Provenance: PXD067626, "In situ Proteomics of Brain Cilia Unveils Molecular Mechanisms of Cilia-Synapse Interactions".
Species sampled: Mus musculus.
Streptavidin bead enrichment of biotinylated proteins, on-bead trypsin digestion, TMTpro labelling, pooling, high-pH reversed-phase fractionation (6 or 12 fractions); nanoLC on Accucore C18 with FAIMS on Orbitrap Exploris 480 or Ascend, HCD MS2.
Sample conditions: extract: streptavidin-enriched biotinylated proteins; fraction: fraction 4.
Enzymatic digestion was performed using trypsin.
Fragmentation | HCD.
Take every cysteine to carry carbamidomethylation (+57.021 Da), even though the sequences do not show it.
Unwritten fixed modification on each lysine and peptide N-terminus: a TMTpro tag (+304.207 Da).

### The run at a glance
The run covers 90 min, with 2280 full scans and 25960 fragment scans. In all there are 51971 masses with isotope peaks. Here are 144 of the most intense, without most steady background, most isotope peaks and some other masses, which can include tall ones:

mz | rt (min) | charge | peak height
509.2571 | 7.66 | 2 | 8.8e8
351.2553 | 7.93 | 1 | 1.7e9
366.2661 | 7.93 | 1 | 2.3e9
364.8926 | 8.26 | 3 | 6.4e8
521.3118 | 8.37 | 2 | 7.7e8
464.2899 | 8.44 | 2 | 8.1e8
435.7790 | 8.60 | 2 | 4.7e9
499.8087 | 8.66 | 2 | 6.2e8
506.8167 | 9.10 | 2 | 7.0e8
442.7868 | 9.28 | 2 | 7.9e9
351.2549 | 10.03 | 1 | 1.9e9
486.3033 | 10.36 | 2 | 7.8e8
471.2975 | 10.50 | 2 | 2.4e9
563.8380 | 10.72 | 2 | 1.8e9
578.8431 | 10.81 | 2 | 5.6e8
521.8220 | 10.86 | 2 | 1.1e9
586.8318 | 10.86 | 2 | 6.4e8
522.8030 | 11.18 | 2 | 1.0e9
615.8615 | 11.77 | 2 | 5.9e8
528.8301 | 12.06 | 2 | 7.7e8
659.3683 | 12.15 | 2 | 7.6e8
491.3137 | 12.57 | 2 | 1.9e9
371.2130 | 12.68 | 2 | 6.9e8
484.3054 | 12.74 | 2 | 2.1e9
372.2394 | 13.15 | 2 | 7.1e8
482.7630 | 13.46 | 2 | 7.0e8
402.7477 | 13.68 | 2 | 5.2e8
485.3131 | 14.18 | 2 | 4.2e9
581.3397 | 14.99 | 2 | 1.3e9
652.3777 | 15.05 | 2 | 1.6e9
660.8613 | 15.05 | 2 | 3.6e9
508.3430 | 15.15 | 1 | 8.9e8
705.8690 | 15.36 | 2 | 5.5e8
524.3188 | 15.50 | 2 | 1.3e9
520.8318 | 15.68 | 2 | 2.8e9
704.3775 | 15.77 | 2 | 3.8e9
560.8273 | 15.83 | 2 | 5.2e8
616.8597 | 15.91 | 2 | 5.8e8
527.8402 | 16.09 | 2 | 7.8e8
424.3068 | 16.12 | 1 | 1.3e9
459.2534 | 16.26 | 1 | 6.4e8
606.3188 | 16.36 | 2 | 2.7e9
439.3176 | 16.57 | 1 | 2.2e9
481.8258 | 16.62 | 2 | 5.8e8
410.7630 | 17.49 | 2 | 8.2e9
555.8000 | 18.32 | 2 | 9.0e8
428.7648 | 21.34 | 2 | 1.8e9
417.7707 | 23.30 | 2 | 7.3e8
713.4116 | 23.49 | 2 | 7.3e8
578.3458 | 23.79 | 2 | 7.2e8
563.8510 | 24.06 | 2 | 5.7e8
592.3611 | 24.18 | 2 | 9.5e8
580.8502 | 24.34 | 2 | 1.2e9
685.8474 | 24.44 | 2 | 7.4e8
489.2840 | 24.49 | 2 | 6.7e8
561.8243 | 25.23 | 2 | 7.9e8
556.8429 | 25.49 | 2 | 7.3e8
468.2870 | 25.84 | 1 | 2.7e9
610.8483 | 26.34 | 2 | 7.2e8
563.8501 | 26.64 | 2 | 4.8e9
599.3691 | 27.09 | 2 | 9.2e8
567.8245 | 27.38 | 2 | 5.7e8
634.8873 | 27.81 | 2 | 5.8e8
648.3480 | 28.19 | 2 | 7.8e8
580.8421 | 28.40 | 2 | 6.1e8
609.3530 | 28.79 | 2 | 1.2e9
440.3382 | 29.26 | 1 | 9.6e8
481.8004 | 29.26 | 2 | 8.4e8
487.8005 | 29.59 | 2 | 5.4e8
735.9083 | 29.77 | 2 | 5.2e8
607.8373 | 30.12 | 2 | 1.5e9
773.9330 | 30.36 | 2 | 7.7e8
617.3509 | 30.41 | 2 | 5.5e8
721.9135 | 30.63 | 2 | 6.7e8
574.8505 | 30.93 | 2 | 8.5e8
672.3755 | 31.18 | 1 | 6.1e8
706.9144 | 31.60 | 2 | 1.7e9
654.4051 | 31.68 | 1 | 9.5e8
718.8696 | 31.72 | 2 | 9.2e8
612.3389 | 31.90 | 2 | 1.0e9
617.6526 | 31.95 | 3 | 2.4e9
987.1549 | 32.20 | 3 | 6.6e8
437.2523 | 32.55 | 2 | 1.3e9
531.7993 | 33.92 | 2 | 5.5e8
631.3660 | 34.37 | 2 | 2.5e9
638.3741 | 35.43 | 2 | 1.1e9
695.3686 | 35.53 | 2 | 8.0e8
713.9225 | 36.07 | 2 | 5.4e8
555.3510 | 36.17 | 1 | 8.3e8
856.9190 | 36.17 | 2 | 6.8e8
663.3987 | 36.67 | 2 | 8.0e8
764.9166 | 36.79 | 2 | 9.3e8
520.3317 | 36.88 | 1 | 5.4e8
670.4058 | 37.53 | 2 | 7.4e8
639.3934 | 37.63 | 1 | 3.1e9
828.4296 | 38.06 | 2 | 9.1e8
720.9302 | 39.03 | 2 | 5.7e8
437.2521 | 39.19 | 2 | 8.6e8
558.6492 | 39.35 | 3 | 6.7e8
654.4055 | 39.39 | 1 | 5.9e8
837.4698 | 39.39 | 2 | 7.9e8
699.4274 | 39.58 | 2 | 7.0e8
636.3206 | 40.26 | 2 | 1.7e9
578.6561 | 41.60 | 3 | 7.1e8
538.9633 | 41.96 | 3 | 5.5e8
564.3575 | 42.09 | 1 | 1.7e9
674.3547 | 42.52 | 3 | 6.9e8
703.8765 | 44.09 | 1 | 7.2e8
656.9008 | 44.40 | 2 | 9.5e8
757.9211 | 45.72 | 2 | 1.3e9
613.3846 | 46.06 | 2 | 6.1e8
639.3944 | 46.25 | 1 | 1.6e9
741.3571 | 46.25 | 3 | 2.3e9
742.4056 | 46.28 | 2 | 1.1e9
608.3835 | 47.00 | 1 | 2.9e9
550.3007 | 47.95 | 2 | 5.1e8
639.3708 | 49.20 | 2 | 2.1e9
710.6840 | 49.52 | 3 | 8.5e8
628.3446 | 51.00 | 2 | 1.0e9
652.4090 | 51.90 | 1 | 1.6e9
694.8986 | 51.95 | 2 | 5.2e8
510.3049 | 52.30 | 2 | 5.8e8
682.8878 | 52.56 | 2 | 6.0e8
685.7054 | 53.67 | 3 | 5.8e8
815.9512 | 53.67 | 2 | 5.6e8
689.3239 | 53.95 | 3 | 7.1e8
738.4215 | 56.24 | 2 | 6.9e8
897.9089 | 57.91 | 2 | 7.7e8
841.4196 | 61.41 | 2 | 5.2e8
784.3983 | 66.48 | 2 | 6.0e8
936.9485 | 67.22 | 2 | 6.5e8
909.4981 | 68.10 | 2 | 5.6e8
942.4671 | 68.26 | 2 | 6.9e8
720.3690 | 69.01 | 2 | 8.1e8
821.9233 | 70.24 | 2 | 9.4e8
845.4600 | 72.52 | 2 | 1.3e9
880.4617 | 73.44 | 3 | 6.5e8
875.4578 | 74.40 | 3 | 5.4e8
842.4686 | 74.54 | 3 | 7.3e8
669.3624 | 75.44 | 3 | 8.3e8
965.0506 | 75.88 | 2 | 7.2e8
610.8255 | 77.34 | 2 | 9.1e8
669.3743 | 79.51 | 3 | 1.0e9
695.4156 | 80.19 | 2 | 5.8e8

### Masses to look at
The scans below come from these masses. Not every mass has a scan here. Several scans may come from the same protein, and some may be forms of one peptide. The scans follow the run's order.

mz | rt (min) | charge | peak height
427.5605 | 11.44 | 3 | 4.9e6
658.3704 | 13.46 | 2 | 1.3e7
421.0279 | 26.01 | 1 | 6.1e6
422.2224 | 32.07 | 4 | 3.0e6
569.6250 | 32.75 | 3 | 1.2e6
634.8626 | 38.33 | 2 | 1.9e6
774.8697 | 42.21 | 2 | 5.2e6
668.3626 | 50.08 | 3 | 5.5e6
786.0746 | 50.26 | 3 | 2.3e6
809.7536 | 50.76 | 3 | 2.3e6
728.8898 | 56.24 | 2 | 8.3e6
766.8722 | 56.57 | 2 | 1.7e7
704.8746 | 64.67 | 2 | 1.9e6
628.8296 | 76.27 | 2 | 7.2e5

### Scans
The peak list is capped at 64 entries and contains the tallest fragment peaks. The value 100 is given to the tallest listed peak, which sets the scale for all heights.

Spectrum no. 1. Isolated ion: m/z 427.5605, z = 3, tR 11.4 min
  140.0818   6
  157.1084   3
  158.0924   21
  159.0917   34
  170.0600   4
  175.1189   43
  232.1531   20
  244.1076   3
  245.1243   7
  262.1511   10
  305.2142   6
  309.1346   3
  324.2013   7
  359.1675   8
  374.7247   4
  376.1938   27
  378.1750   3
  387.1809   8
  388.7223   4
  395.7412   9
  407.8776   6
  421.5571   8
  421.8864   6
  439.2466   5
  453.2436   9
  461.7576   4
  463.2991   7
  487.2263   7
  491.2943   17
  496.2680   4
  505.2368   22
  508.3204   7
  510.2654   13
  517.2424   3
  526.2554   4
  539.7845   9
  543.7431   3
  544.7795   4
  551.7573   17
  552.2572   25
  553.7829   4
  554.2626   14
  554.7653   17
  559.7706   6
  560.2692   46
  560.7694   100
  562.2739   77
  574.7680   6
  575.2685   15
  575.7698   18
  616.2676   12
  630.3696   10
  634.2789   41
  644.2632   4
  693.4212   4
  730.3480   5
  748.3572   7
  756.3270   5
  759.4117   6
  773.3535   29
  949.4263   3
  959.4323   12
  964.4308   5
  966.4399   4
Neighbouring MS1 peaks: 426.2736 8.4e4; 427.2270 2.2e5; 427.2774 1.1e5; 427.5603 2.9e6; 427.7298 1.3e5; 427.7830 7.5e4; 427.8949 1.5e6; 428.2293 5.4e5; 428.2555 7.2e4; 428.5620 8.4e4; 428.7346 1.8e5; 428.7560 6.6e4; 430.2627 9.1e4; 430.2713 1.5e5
Sequence: WREENSR
Reliability: very high
Lower-ranked matches: none found
Source protein: ER membrane protein complex subunit 2 (Emc2, Q9CRD2)
Fragment matches:
y1-H2O: 157.1084
y1-NH3: 158.0924
immonium W: 159.0917
y1: 175.1189
y2-NH3: 245.1243
y2: 262.1511
cleaved tag: 305.2142
b2++: 324.2013
y3-NH3: 359.1675
y3: 376.1938
y6-NH3++: 387.1809
b3++: 388.7223
prec-H2O+++: 421.5571
prec-NH3+++: 421.8864
b4++: 453.2436
a1: 463.2991
y4-H2O: 487.2263
b1: 491.2943
y4: 505.2368
b5++: 510.2654
b6-H2O++: 544.7795
b6++: 553.7829
y5-H2O: 616.2676
b2-NH3: 630.3696
y5: 634.2789
b3-NH3: 759.4117
y6-NH3: 773.3535

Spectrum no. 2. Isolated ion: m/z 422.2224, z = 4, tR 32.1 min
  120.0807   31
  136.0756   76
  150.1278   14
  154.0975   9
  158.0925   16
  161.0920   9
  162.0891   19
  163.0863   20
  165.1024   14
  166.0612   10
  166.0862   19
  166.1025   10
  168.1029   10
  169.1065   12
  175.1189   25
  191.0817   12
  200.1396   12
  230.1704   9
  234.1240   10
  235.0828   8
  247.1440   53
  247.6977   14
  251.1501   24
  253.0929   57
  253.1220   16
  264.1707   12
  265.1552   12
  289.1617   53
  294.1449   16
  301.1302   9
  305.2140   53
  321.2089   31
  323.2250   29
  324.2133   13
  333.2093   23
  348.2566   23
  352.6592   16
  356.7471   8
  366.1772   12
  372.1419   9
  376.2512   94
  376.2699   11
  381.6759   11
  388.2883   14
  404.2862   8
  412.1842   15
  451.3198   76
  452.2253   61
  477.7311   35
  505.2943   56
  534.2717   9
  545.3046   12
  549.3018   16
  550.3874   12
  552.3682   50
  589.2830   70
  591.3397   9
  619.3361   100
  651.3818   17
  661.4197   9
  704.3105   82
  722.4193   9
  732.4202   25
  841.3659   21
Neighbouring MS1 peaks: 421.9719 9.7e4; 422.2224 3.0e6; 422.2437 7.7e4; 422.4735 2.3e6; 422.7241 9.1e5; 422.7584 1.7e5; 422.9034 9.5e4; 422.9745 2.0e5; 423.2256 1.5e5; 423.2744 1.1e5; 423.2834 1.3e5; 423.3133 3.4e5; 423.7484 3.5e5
Sequence: AENLLHDHYGGR
Reliability: very high
Lower-ranked matches: none found
Source protein: GDP-fucose protein O-fucosyltransferase 2 (Pofut2, Q8VHI3)
Fragment matches:
immonium Y: 136.0756
y1-NH3: 158.0925
y1: 175.1189
int(LH): 251.1501
int(HD): 253.0929
y3: 289.1617
int(HY): 301.1302
cleaved tag: 305.2140
a1: 348.2566
y6++: 352.6592
int(LHD): 366.1772
b1: 376.2512
y7-H2O++: 412.1842
y4: 452.2253
y8++: 477.7311
b2: 505.2943
y9++: 534.2717
b7++: 549.3018
y5: 589.2830
a3: 591.3397
b3: 619.3361
y6: 704.3105
b4: 732.4202
y7: 841.3659

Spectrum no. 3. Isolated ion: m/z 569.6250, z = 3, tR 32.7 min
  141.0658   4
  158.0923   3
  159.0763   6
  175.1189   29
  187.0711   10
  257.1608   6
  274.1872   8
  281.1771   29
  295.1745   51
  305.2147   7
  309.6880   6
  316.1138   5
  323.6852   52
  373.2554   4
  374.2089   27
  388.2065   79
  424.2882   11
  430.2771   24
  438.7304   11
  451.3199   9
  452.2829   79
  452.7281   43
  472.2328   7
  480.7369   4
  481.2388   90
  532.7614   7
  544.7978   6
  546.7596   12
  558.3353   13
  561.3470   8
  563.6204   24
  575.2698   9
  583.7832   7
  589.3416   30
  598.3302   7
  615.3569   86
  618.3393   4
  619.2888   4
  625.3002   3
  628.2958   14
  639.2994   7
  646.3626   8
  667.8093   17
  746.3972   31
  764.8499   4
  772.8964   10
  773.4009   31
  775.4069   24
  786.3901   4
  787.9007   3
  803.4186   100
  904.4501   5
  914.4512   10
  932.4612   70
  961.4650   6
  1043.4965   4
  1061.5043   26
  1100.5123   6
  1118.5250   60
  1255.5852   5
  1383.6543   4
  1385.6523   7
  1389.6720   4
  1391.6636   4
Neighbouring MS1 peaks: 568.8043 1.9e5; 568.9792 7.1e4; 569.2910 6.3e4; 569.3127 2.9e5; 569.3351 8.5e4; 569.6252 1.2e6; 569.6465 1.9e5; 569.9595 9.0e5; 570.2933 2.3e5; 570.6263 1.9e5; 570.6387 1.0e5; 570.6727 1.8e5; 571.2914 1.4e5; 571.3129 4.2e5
Sequence: FHGEEGMGQGVVR
Reliability: very high
Lower-ranked matches: none found
Source protein: E3 ubiquitin-protein ligase HACE1 (Hace1, Q3U0D9)
Fragment matches:
y1-NH3: 158.0923
int(GE-CO): 159.0763
y1: 175.1189
int(GE): 187.0711
y2-NH3: 257.1608
y2: 274.1872
b2++: 295.1745
cleaved tag: 305.2147
int(GEE): 316.1138
b3++: 323.6852
y3: 373.2554
b4++: 388.2065
a1: 424.2882
y4: 430.2771
b1: 452.2829
b5++: 452.7281
b6-H2O++: 472.2328
b6++: 481.2388
b7++: 546.7596
y5: 558.3353
a2: 561.3470
prec-H2O+++: 563.6204
b8++: 575.2698
b2: 589.3416
y6-NH3: 598.3302
y6: 615.3569
y12-H2O++: 619.2888
y12++: 628.2958
b9++: 639.2994
b3: 646.3626
b10++: 667.8093
y7: 746.3972
b4: 775.4069
y8-NH3: 786.3901
y8: 803.4186
b5: 904.4501
y9-H2O: 914.4512
y9: 932.4612
b6: 961.4650
y10-H2O: 1043.4965
y10: 1061.5043
y11-H2O: 1100.5123
y11: 1118.5250
y12: 1255.5852

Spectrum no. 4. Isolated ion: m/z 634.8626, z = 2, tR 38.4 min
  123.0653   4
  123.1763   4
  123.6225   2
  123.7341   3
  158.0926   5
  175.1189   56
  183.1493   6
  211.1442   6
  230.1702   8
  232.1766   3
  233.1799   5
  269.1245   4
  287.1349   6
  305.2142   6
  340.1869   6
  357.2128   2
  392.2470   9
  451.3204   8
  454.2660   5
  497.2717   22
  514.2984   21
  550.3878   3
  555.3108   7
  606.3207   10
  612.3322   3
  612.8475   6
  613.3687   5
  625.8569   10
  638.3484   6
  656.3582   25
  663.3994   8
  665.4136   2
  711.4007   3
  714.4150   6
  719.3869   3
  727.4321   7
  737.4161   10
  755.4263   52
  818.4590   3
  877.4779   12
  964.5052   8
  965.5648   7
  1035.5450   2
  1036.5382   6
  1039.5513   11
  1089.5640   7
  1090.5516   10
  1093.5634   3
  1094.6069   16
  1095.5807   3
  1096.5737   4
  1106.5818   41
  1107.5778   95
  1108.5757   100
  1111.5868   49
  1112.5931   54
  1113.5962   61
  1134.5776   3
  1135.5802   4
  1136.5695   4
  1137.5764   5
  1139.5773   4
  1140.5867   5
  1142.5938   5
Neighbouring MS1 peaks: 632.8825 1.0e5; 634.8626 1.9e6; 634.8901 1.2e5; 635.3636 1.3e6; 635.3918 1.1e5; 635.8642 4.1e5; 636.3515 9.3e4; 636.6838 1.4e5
Sequence: SYTVPLER
Reliability: very high
Lower-ranked matches: none found
Source protein: Ataxin-2 (Atxn2, O70305)
Fragment matches:
y1-NH3: 158.0926
y1: 175.1189
y2-NH3: 287.1349
cleaved tag: 305.2142
int(PLE): 340.1869
b1: 392.2470
y4-NH3: 497.2717
y4: 514.2984
b2: 555.3108
y5: 613.3687
prec-H2O++: 625.8569
b3-H2O: 638.3484
b3: 656.3582
y6: 714.4150
a4: 727.4321
b4-H2O: 737.4161
b4: 755.4263
y7: 877.4779
b6: 965.5648
b7: 1094.6069

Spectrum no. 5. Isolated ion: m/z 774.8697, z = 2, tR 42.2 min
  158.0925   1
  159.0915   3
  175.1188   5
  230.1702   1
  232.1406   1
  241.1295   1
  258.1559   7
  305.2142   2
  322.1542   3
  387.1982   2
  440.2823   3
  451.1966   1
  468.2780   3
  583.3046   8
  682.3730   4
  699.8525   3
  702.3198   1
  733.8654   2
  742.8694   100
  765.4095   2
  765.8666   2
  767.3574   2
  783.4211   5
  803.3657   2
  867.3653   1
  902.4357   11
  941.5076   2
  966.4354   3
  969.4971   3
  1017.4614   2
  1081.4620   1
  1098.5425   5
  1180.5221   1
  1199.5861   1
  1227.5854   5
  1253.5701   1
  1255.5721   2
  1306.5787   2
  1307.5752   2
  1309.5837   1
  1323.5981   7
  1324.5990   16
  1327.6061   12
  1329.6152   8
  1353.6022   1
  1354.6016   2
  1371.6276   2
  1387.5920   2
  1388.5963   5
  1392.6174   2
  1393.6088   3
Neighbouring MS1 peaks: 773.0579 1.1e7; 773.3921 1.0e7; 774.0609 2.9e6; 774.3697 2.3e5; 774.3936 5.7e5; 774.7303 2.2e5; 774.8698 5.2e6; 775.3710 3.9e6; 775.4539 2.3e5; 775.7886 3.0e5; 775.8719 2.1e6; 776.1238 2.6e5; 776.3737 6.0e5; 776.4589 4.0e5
Sequence: YDVTWEEM[Oxidation]R
Reliability: very high
Lower-ranked matches: none found
Source protein: ER membrane protein complex subunit 2 (Emc2, Q9CRD2)
Fragment matches:
y1-NH3: 158.0925
immonium W: 159.0915
y1: 175.1188
y2-CH4SO: 258.1559
cleaved tag: 305.2142
y2: 322.1542
y3-CH4SO: 387.1982
a1: 440.2823
y3: 451.1966
b1: 468.2780
b2: 583.3046
b3: 682.3730
y5-CH4SO: 702.3198
prec-CH4SO++: 742.8694
b4-H2O: 765.4095
prec-H2O++: 765.8666
b4: 783.4211
y6-CH4SO: 803.3657
y6: 867.3653
y7-CH4SO: 902.4357
a5: 941.5076
y7: 966.4354
b5: 969.4971
y8-CH4SO: 1017.4614
y8: 1081.4620
b6: 1098.5425
a7: 1199.5861
b7: 1227.5854

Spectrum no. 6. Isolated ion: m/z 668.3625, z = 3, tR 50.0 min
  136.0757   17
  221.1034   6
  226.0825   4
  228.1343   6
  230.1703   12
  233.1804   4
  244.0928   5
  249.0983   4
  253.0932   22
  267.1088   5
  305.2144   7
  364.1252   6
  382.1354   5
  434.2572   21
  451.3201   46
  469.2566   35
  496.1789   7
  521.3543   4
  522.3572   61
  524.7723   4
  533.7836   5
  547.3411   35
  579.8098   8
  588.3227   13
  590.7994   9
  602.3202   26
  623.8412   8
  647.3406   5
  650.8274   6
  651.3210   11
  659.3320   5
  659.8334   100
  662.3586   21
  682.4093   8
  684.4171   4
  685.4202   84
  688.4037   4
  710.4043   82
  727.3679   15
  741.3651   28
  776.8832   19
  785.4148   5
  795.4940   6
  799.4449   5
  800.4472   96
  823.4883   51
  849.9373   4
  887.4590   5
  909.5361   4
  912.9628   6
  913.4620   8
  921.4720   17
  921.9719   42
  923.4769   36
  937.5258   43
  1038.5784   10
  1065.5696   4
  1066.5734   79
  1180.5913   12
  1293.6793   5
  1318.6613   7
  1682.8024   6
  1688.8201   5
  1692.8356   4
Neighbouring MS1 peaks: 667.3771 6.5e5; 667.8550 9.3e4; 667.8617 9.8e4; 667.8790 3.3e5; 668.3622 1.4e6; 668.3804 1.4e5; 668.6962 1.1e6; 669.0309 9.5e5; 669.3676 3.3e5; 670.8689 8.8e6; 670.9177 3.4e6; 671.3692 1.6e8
Sequence: ELYINEHDYAK
Reliability: very high
Lower-ranked matches: none found
Source protein: ER membrane protein complex subunit 2 (Emc2, Q9CRD2)
Fragment matches:
immonium Y: 136.0757
int(NE-H2O): 226.0825
int(IN): 228.1343
int(NE): 244.0928
int(EH-H2O): 249.0983
int(HD): 253.0932
int(EH): 267.1088
cleaved tag: 305.2144
int(EHD-H2O): 364.1252
int(EHD): 382.1354
b1: 434.2572
y1: 451.3201
y5++: 469.2566
int(NEHD): 496.1789
y2: 522.3572
y6-H2O++: 524.7723
y6++: 533.7836
b2: 547.3411
y7++: 590.7994
b7++: 602.3202
y8++: 647.3406
b8-H2O++: 650.8274
b8-NH3++: 651.3210
b8++: 659.8334
prec-H2O+++: 662.3586
a3: 682.4093
y3: 685.4202
b3: 710.4043
b9++: 741.3651
b10++: 776.8832
y10++: 785.4148
a4: 795.4940
y4: 800.4472
b4: 823.4883
a5: 909.5361
b5: 937.5258
a6: 1038.5784
b6: 1066.5734
y7: 1180.5913
y8: 1293.6793
b8: 1318.6613

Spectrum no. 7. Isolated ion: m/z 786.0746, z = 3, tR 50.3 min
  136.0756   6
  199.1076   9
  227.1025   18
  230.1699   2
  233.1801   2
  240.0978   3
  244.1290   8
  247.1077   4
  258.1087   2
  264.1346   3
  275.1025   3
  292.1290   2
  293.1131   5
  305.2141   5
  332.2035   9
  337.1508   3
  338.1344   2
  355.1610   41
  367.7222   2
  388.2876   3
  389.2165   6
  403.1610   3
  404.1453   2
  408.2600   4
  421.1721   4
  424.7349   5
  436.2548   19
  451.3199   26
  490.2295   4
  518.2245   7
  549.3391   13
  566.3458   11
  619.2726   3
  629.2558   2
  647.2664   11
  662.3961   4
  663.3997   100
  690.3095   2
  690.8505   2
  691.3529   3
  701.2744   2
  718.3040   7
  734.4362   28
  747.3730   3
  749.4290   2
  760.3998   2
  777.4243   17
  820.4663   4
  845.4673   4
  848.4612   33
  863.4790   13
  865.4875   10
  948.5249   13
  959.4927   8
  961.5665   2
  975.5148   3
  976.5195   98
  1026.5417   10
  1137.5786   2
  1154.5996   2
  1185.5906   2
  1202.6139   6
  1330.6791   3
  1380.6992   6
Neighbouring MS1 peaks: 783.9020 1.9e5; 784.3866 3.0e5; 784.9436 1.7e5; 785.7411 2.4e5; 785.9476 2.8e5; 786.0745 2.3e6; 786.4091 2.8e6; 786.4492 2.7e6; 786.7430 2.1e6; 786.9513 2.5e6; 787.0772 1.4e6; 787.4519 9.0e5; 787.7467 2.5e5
Sequence: MLNNAQPEQYEAPDK
Reliability: very high
Lower-ranked matches: none found
Source protein: Transportin-1 (Tnpo1, Q8BFY9)
Fragment matches:
immonium Y: 136.0756
int(PE-CO): 199.1076
int(PE): 227.1025
int(EQ-H2O): 240.0978
int(EQ): 258.1087
int(QY-CO): 264.1346
int(YE-H2O): 275.1025
int(QY): 292.1290
int(YE): 293.1131
cleaved tag: 305.2141
y3++: 332.2035
int(QPE-H2O): 337.1508
int(QPE): 355.1610
y4++: 367.7222
int(EQY-H2O): 403.1610
a1: 408.2600
int(EQY): 421.1721
b1: 436.2548
y1: 451.3199
int(PEQY): 518.2245
b2: 549.3391
y2: 566.3458
int(PEQYE): 647.2664
y3: 663.3997
y9++: 690.8505
y9++ isotope: 691.3529
int(PEQYEA): 718.3040
y4: 734.4362
a4: 749.4290
b4-NH3: 760.3998
b4: 777.4243
a5: 820.4663
y5-H2O: 845.4673
b5: 848.4612
y5: 863.4790
a6: 948.5249
b6-NH3: 959.4927
b6: 976.5195
y6: 1026.5417
y7-NH3: 1137.5786
y7: 1154.5996
b8-NH3: 1185.5906
b8: 1202.6139
b9: 1330.6791
y9: 1380.6992

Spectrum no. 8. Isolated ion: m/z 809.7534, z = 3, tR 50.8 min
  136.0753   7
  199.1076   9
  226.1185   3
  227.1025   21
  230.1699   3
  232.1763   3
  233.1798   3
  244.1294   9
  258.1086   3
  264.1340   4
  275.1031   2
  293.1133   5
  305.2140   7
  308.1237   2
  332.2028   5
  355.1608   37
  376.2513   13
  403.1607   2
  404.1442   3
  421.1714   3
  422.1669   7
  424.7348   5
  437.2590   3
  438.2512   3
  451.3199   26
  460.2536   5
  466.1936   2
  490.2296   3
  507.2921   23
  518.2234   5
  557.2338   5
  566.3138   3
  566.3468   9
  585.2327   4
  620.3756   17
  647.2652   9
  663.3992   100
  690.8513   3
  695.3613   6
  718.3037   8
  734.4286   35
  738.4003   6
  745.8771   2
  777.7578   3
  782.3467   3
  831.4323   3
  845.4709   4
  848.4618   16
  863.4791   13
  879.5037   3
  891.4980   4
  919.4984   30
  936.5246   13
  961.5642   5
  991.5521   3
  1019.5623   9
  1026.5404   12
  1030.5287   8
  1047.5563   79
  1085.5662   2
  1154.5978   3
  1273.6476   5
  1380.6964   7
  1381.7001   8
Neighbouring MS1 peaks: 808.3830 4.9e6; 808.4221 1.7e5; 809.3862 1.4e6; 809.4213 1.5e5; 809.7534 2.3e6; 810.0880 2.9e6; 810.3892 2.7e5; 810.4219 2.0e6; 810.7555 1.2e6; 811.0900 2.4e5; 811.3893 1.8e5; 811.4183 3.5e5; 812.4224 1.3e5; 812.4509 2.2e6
Relative to scan 7, this peptide measures about 71.04 Da heavier. Recurring here: scan 7's y2, y3, y3++, y5, y6, y7, y9 and y9++. Shifted by that mass: that scan's b1 to 507.2921 (b2 here), b2 to 620.3756 (b3 here), b4 to 848.4618 (b5 here), b5 to 919.4984 (b6 here), b6 to 1047.5563 (b7 here).
Sequence: AMLNNAQPEQYEAPDK
Reliability: very high
Lower-ranked matches: none found
Source protein: Transportin-1 (Tnpo1, Q8BFY9)
Fragment matches:
immonium Y: 136.0753
int(PE-CO): 199.1076
int(QP): 226.1185
int(PE): 227.1025
int(EQ): 258.1086
int(YE-H2O): 275.1031
int(YE): 293.1133
cleaved tag: 305.2140
y3++: 332.2028
int(QPE): 355.1608
b1: 376.2513
int(EQY-H2O): 403.1607
int(EQY): 421.1714
y1: 451.3199
b2: 507.2921
int(PEQY): 518.2234
y2: 566.3468
b3: 620.3756
int(PEQYE): 647.2652
y3: 663.3992
y9++: 690.8513
int(PEQYEA): 718.3037
y10-H2O++: 745.8771
b5-NH3: 831.4323
y5-H2O: 845.4709
b5: 848.4618
y5: 863.4791
a6: 891.4980
b6: 919.4984
a7: 1019.5623
y6: 1026.5404
b7-NH3: 1030.5287
b7: 1047.5563
y7: 1154.5978
b9: 1273.6476
y9: 1380.6964
y9 isotope: 1381.7001

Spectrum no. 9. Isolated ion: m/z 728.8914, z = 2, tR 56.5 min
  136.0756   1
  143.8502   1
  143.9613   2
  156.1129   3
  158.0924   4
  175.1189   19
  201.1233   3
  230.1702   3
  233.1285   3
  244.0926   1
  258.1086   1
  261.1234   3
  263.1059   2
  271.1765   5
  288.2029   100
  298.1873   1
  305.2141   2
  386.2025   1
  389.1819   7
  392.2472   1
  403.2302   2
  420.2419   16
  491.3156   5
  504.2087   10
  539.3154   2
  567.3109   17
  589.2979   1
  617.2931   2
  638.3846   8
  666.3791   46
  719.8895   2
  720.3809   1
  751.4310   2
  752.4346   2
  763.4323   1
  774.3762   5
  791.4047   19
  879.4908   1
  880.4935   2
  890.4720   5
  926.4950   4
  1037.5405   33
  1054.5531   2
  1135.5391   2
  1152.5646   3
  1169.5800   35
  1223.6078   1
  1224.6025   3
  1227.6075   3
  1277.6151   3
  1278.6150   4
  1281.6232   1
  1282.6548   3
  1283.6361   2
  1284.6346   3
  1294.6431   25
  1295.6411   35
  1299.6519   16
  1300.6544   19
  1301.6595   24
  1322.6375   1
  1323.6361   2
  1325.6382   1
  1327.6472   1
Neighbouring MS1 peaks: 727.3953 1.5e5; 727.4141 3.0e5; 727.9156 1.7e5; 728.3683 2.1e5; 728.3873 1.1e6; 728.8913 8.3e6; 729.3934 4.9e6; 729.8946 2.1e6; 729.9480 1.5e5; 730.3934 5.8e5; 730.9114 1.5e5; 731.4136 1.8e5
Sequence: DFVPYQDIR
Reliability: very high
Lower-ranked matches: none found
Source protein: Peptidyl-prolyl cis-trans isomerase-like 4 (Ppil4, Q9CXG3)
Fragment matches:
immonium Y: 136.0756
y1-NH3: 158.0924
y1: 175.1189
int(PY-CO): 233.1285
int(QD): 244.0926
int(PY): 261.1234
y2-NH3: 271.1765
y2: 288.2029
cleaved tag: 305.2141
y3-NH3: 386.2025
int(PYQ): 389.1819
a1: 392.2472
y3: 403.2302
b1: 420.2419
int(PYQD): 504.2087
a2: 539.3154
b2: 567.3109
int(PYQDI): 617.2931
a3: 638.3846
b3: 666.3791
prec-H2O++: 719.8895
prec-NH3++: 720.3809
b4: 763.4323
y6-NH3: 774.3762
y6: 791.4047
y7: 890.4720
b5: 926.4950
y8: 1037.5405
b6: 1054.5531
b7: 1169.5800
b8: 1282.6548

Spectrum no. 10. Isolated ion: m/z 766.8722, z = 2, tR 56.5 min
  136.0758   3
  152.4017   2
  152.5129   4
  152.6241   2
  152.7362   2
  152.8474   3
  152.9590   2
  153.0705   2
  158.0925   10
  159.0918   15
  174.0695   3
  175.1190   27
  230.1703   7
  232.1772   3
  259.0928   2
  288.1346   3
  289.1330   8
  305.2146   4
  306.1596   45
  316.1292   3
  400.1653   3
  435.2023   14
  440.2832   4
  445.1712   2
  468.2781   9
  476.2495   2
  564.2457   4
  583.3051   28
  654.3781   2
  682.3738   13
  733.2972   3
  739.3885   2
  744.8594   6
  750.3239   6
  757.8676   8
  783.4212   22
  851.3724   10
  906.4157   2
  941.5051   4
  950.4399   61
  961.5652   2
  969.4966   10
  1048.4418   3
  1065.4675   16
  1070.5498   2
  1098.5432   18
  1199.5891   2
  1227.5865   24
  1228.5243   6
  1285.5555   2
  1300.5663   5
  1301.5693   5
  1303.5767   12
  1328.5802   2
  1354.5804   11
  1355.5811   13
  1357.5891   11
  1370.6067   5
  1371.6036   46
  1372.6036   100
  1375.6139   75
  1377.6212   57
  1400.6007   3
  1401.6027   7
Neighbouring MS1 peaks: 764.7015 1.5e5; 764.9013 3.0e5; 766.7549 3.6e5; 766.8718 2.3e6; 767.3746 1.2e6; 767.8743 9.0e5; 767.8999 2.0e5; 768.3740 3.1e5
Relative to scan 5, this peptide measures about 15.99 Da lighter. Shared peaks include scan 5's b1, b2, b3, b4, b5, b6, b7 and y1. Moved by the same mass: that scan's y2 to 306.1596, y3 to 435.2023, y6 to 851.3724, y7 to 950.4399, y8 to 1065.4675.
Sequence: YDVTWEEMR
Reliability: very high
Lower-ranked matches: none found
Source protein: ER membrane protein complex subunit 2 (Emc2, Q9CRD2)
Fragment matches:
immonium Y: 136.0758
y1-NH3: 158.0925
immonium W: 159.0918
y1: 175.1190
int(EE): 259.0928
int(TW): 288.1346
y2-NH3: 289.1330
cleaved tag: 305.2146
y2: 306.1596
int(WE): 316.1292
y3: 435.2023
a1: 440.2832
int(WEE): 445.1712
b1: 468.2781
y4: 564.2457
b2: 583.3051
a3: 654.3781
b3: 682.3738
y5-NH3: 733.2972
y5: 750.3239
prec-H2O++: 757.8676
b4: 783.4212
y6: 851.3724
a5: 941.5051
y7: 950.4399
b5: 969.4966
y8-NH3: 1048.4418
y8: 1065.4675
a6: 1070.5498
b6: 1098.5432
a7: 1199.5891
b7: 1227.5865

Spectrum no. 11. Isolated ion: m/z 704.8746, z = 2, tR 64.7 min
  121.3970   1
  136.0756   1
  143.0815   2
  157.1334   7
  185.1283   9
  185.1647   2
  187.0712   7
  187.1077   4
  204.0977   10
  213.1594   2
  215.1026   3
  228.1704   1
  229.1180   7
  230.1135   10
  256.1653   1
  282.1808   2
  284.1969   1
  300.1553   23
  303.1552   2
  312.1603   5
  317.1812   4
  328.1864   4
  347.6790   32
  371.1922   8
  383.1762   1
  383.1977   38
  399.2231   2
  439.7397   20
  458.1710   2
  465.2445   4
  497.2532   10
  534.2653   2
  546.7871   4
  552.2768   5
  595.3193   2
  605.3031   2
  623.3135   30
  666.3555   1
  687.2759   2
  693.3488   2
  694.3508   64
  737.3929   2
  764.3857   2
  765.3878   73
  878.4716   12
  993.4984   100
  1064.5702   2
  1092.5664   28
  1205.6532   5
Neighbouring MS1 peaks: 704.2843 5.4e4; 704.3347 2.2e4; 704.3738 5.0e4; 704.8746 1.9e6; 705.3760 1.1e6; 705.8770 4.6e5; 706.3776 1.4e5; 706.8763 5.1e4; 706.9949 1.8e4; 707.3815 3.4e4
Sequence: CSAAALDVLAN
Reliability: very high
Lower-ranked matches: none found
Source protein: Transportin-1 (Tnpo1, Q8BFY9) (or a close relative)
Fragment matches:
int(AA): 143.0815
int(AL-CO): 157.1334
int(AL): 185.1283
int(VL-CO): 185.1647
y2-NH3: 187.0712
int(DV-CO): 187.1077
y2: 204.0977
int(VL): 213.1594
int(DV): 215.1026
int(LD): 229.1180
int(SAA): 230.1135
int(AAL): 256.1653
int(VLA): 284.1969
y3-NH3: 300.1553
y3: 317.1812
int(LDV): 328.1864
int(AALD): 371.1922
y4-NH3: 399.2231
b1: 465.2445
b2-H2O: 534.2653
b2: 552.2768
a3: 595.3193
b3-H2O: 605.3031
b3: 623.3135
a4: 666.3555
b4: 694.3508
a5: 737.3929
b5: 765.3878
b6: 878.4716
b7: 993.4984
a8: 1064.5702
b8: 1092.5664
b9: 1205.6532

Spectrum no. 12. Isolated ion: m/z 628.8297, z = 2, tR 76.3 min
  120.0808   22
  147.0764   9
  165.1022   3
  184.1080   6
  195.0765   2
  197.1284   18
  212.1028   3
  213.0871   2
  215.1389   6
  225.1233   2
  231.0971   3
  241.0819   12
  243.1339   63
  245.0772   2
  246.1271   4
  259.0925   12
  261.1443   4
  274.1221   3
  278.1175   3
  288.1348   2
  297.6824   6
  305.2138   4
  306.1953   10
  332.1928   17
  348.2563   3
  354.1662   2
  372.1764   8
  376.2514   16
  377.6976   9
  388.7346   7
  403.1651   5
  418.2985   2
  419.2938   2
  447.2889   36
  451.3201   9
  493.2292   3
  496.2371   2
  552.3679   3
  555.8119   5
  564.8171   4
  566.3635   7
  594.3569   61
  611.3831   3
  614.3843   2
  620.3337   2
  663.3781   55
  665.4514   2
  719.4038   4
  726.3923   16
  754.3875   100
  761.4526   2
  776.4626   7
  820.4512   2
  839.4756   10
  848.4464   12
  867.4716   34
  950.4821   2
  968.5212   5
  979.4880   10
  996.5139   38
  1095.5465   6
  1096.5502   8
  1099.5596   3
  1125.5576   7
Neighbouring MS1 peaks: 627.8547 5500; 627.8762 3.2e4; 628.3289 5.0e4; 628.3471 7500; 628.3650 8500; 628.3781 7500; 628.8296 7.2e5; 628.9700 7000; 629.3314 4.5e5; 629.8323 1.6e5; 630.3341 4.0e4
Sequence: AAFCLEEL
Reliability: very high
Lower-ranked matches: none found
Source protein: ER membrane protein complex subunit 2 (Emc2, Q9CRD2)
Fragment matches:
immonium F: 120.0808
int(EE-CO): 231.0971
int(EE-H2O): 241.0819
y2-H2O: 243.1339
int(CL-CO): 246.1271
int(EE): 259.0925
y2: 261.1443
int(CL): 274.1221
cleaved tag: 305.2138
a1: 348.2563
y3-H2O: 372.1764
b1: 376.2514
int(CLE): 403.1651
a2: 419.2938
b2: 447.2889
a3: 566.3635
b3: 594.3569
a4: 726.3923
b4: 754.3875
a5: 839.4756
b5: 867.4716
a6: 968.5212
b6: 996.5139
b7: 1125.5576

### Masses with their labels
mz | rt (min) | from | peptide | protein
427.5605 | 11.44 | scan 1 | WREENSR | Emc2
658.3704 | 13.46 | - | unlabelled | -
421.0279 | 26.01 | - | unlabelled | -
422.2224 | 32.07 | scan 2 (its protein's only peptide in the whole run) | AENLLHDHYGGR | Pofut2 (rests on one peptide)
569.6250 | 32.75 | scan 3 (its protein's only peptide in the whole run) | FHGEEGMGQGVVR | Hace1 (rests on one peptide)
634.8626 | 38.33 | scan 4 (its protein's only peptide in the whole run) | SYTVPLER | Atxn2 (rests on one peptide)
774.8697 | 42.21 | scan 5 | YDVTWEEM[Oxidation]R | Emc2
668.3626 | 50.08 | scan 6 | ELYINEHDYAK | Emc2
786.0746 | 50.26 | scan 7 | MLNNAQPEQYEAPDK | Tnpo1
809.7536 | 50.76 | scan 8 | AMLNNAQPEQYEAPDK | Tnpo1
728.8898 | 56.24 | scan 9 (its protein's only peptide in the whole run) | DFVPYQDIR | Ppil4 (rests on one peptide)
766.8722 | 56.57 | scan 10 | YDVTWEEMR | Emc2
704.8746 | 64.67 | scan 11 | CSAAALDVLAN | Tnpo1 (or a close relative)
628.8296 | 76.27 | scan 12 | AAFCLEEL | Emc2

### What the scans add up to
- Scans 1, 5, 6, 10 and 12: 4 peptides of ER membrane protein complex subunit 2 (Emc2, Q9CRD2). These scans cover residues 8-16, 22-28 and 163-181 of its 297 residues.
- Scans 7, 8 and 11: 3 peptides of Transportin-1 (Tnpo1, Q8BFY9). These scans cover residues 386-396 and 631-646 of its 898 residues. 1 of the peptides could also come from a close relative.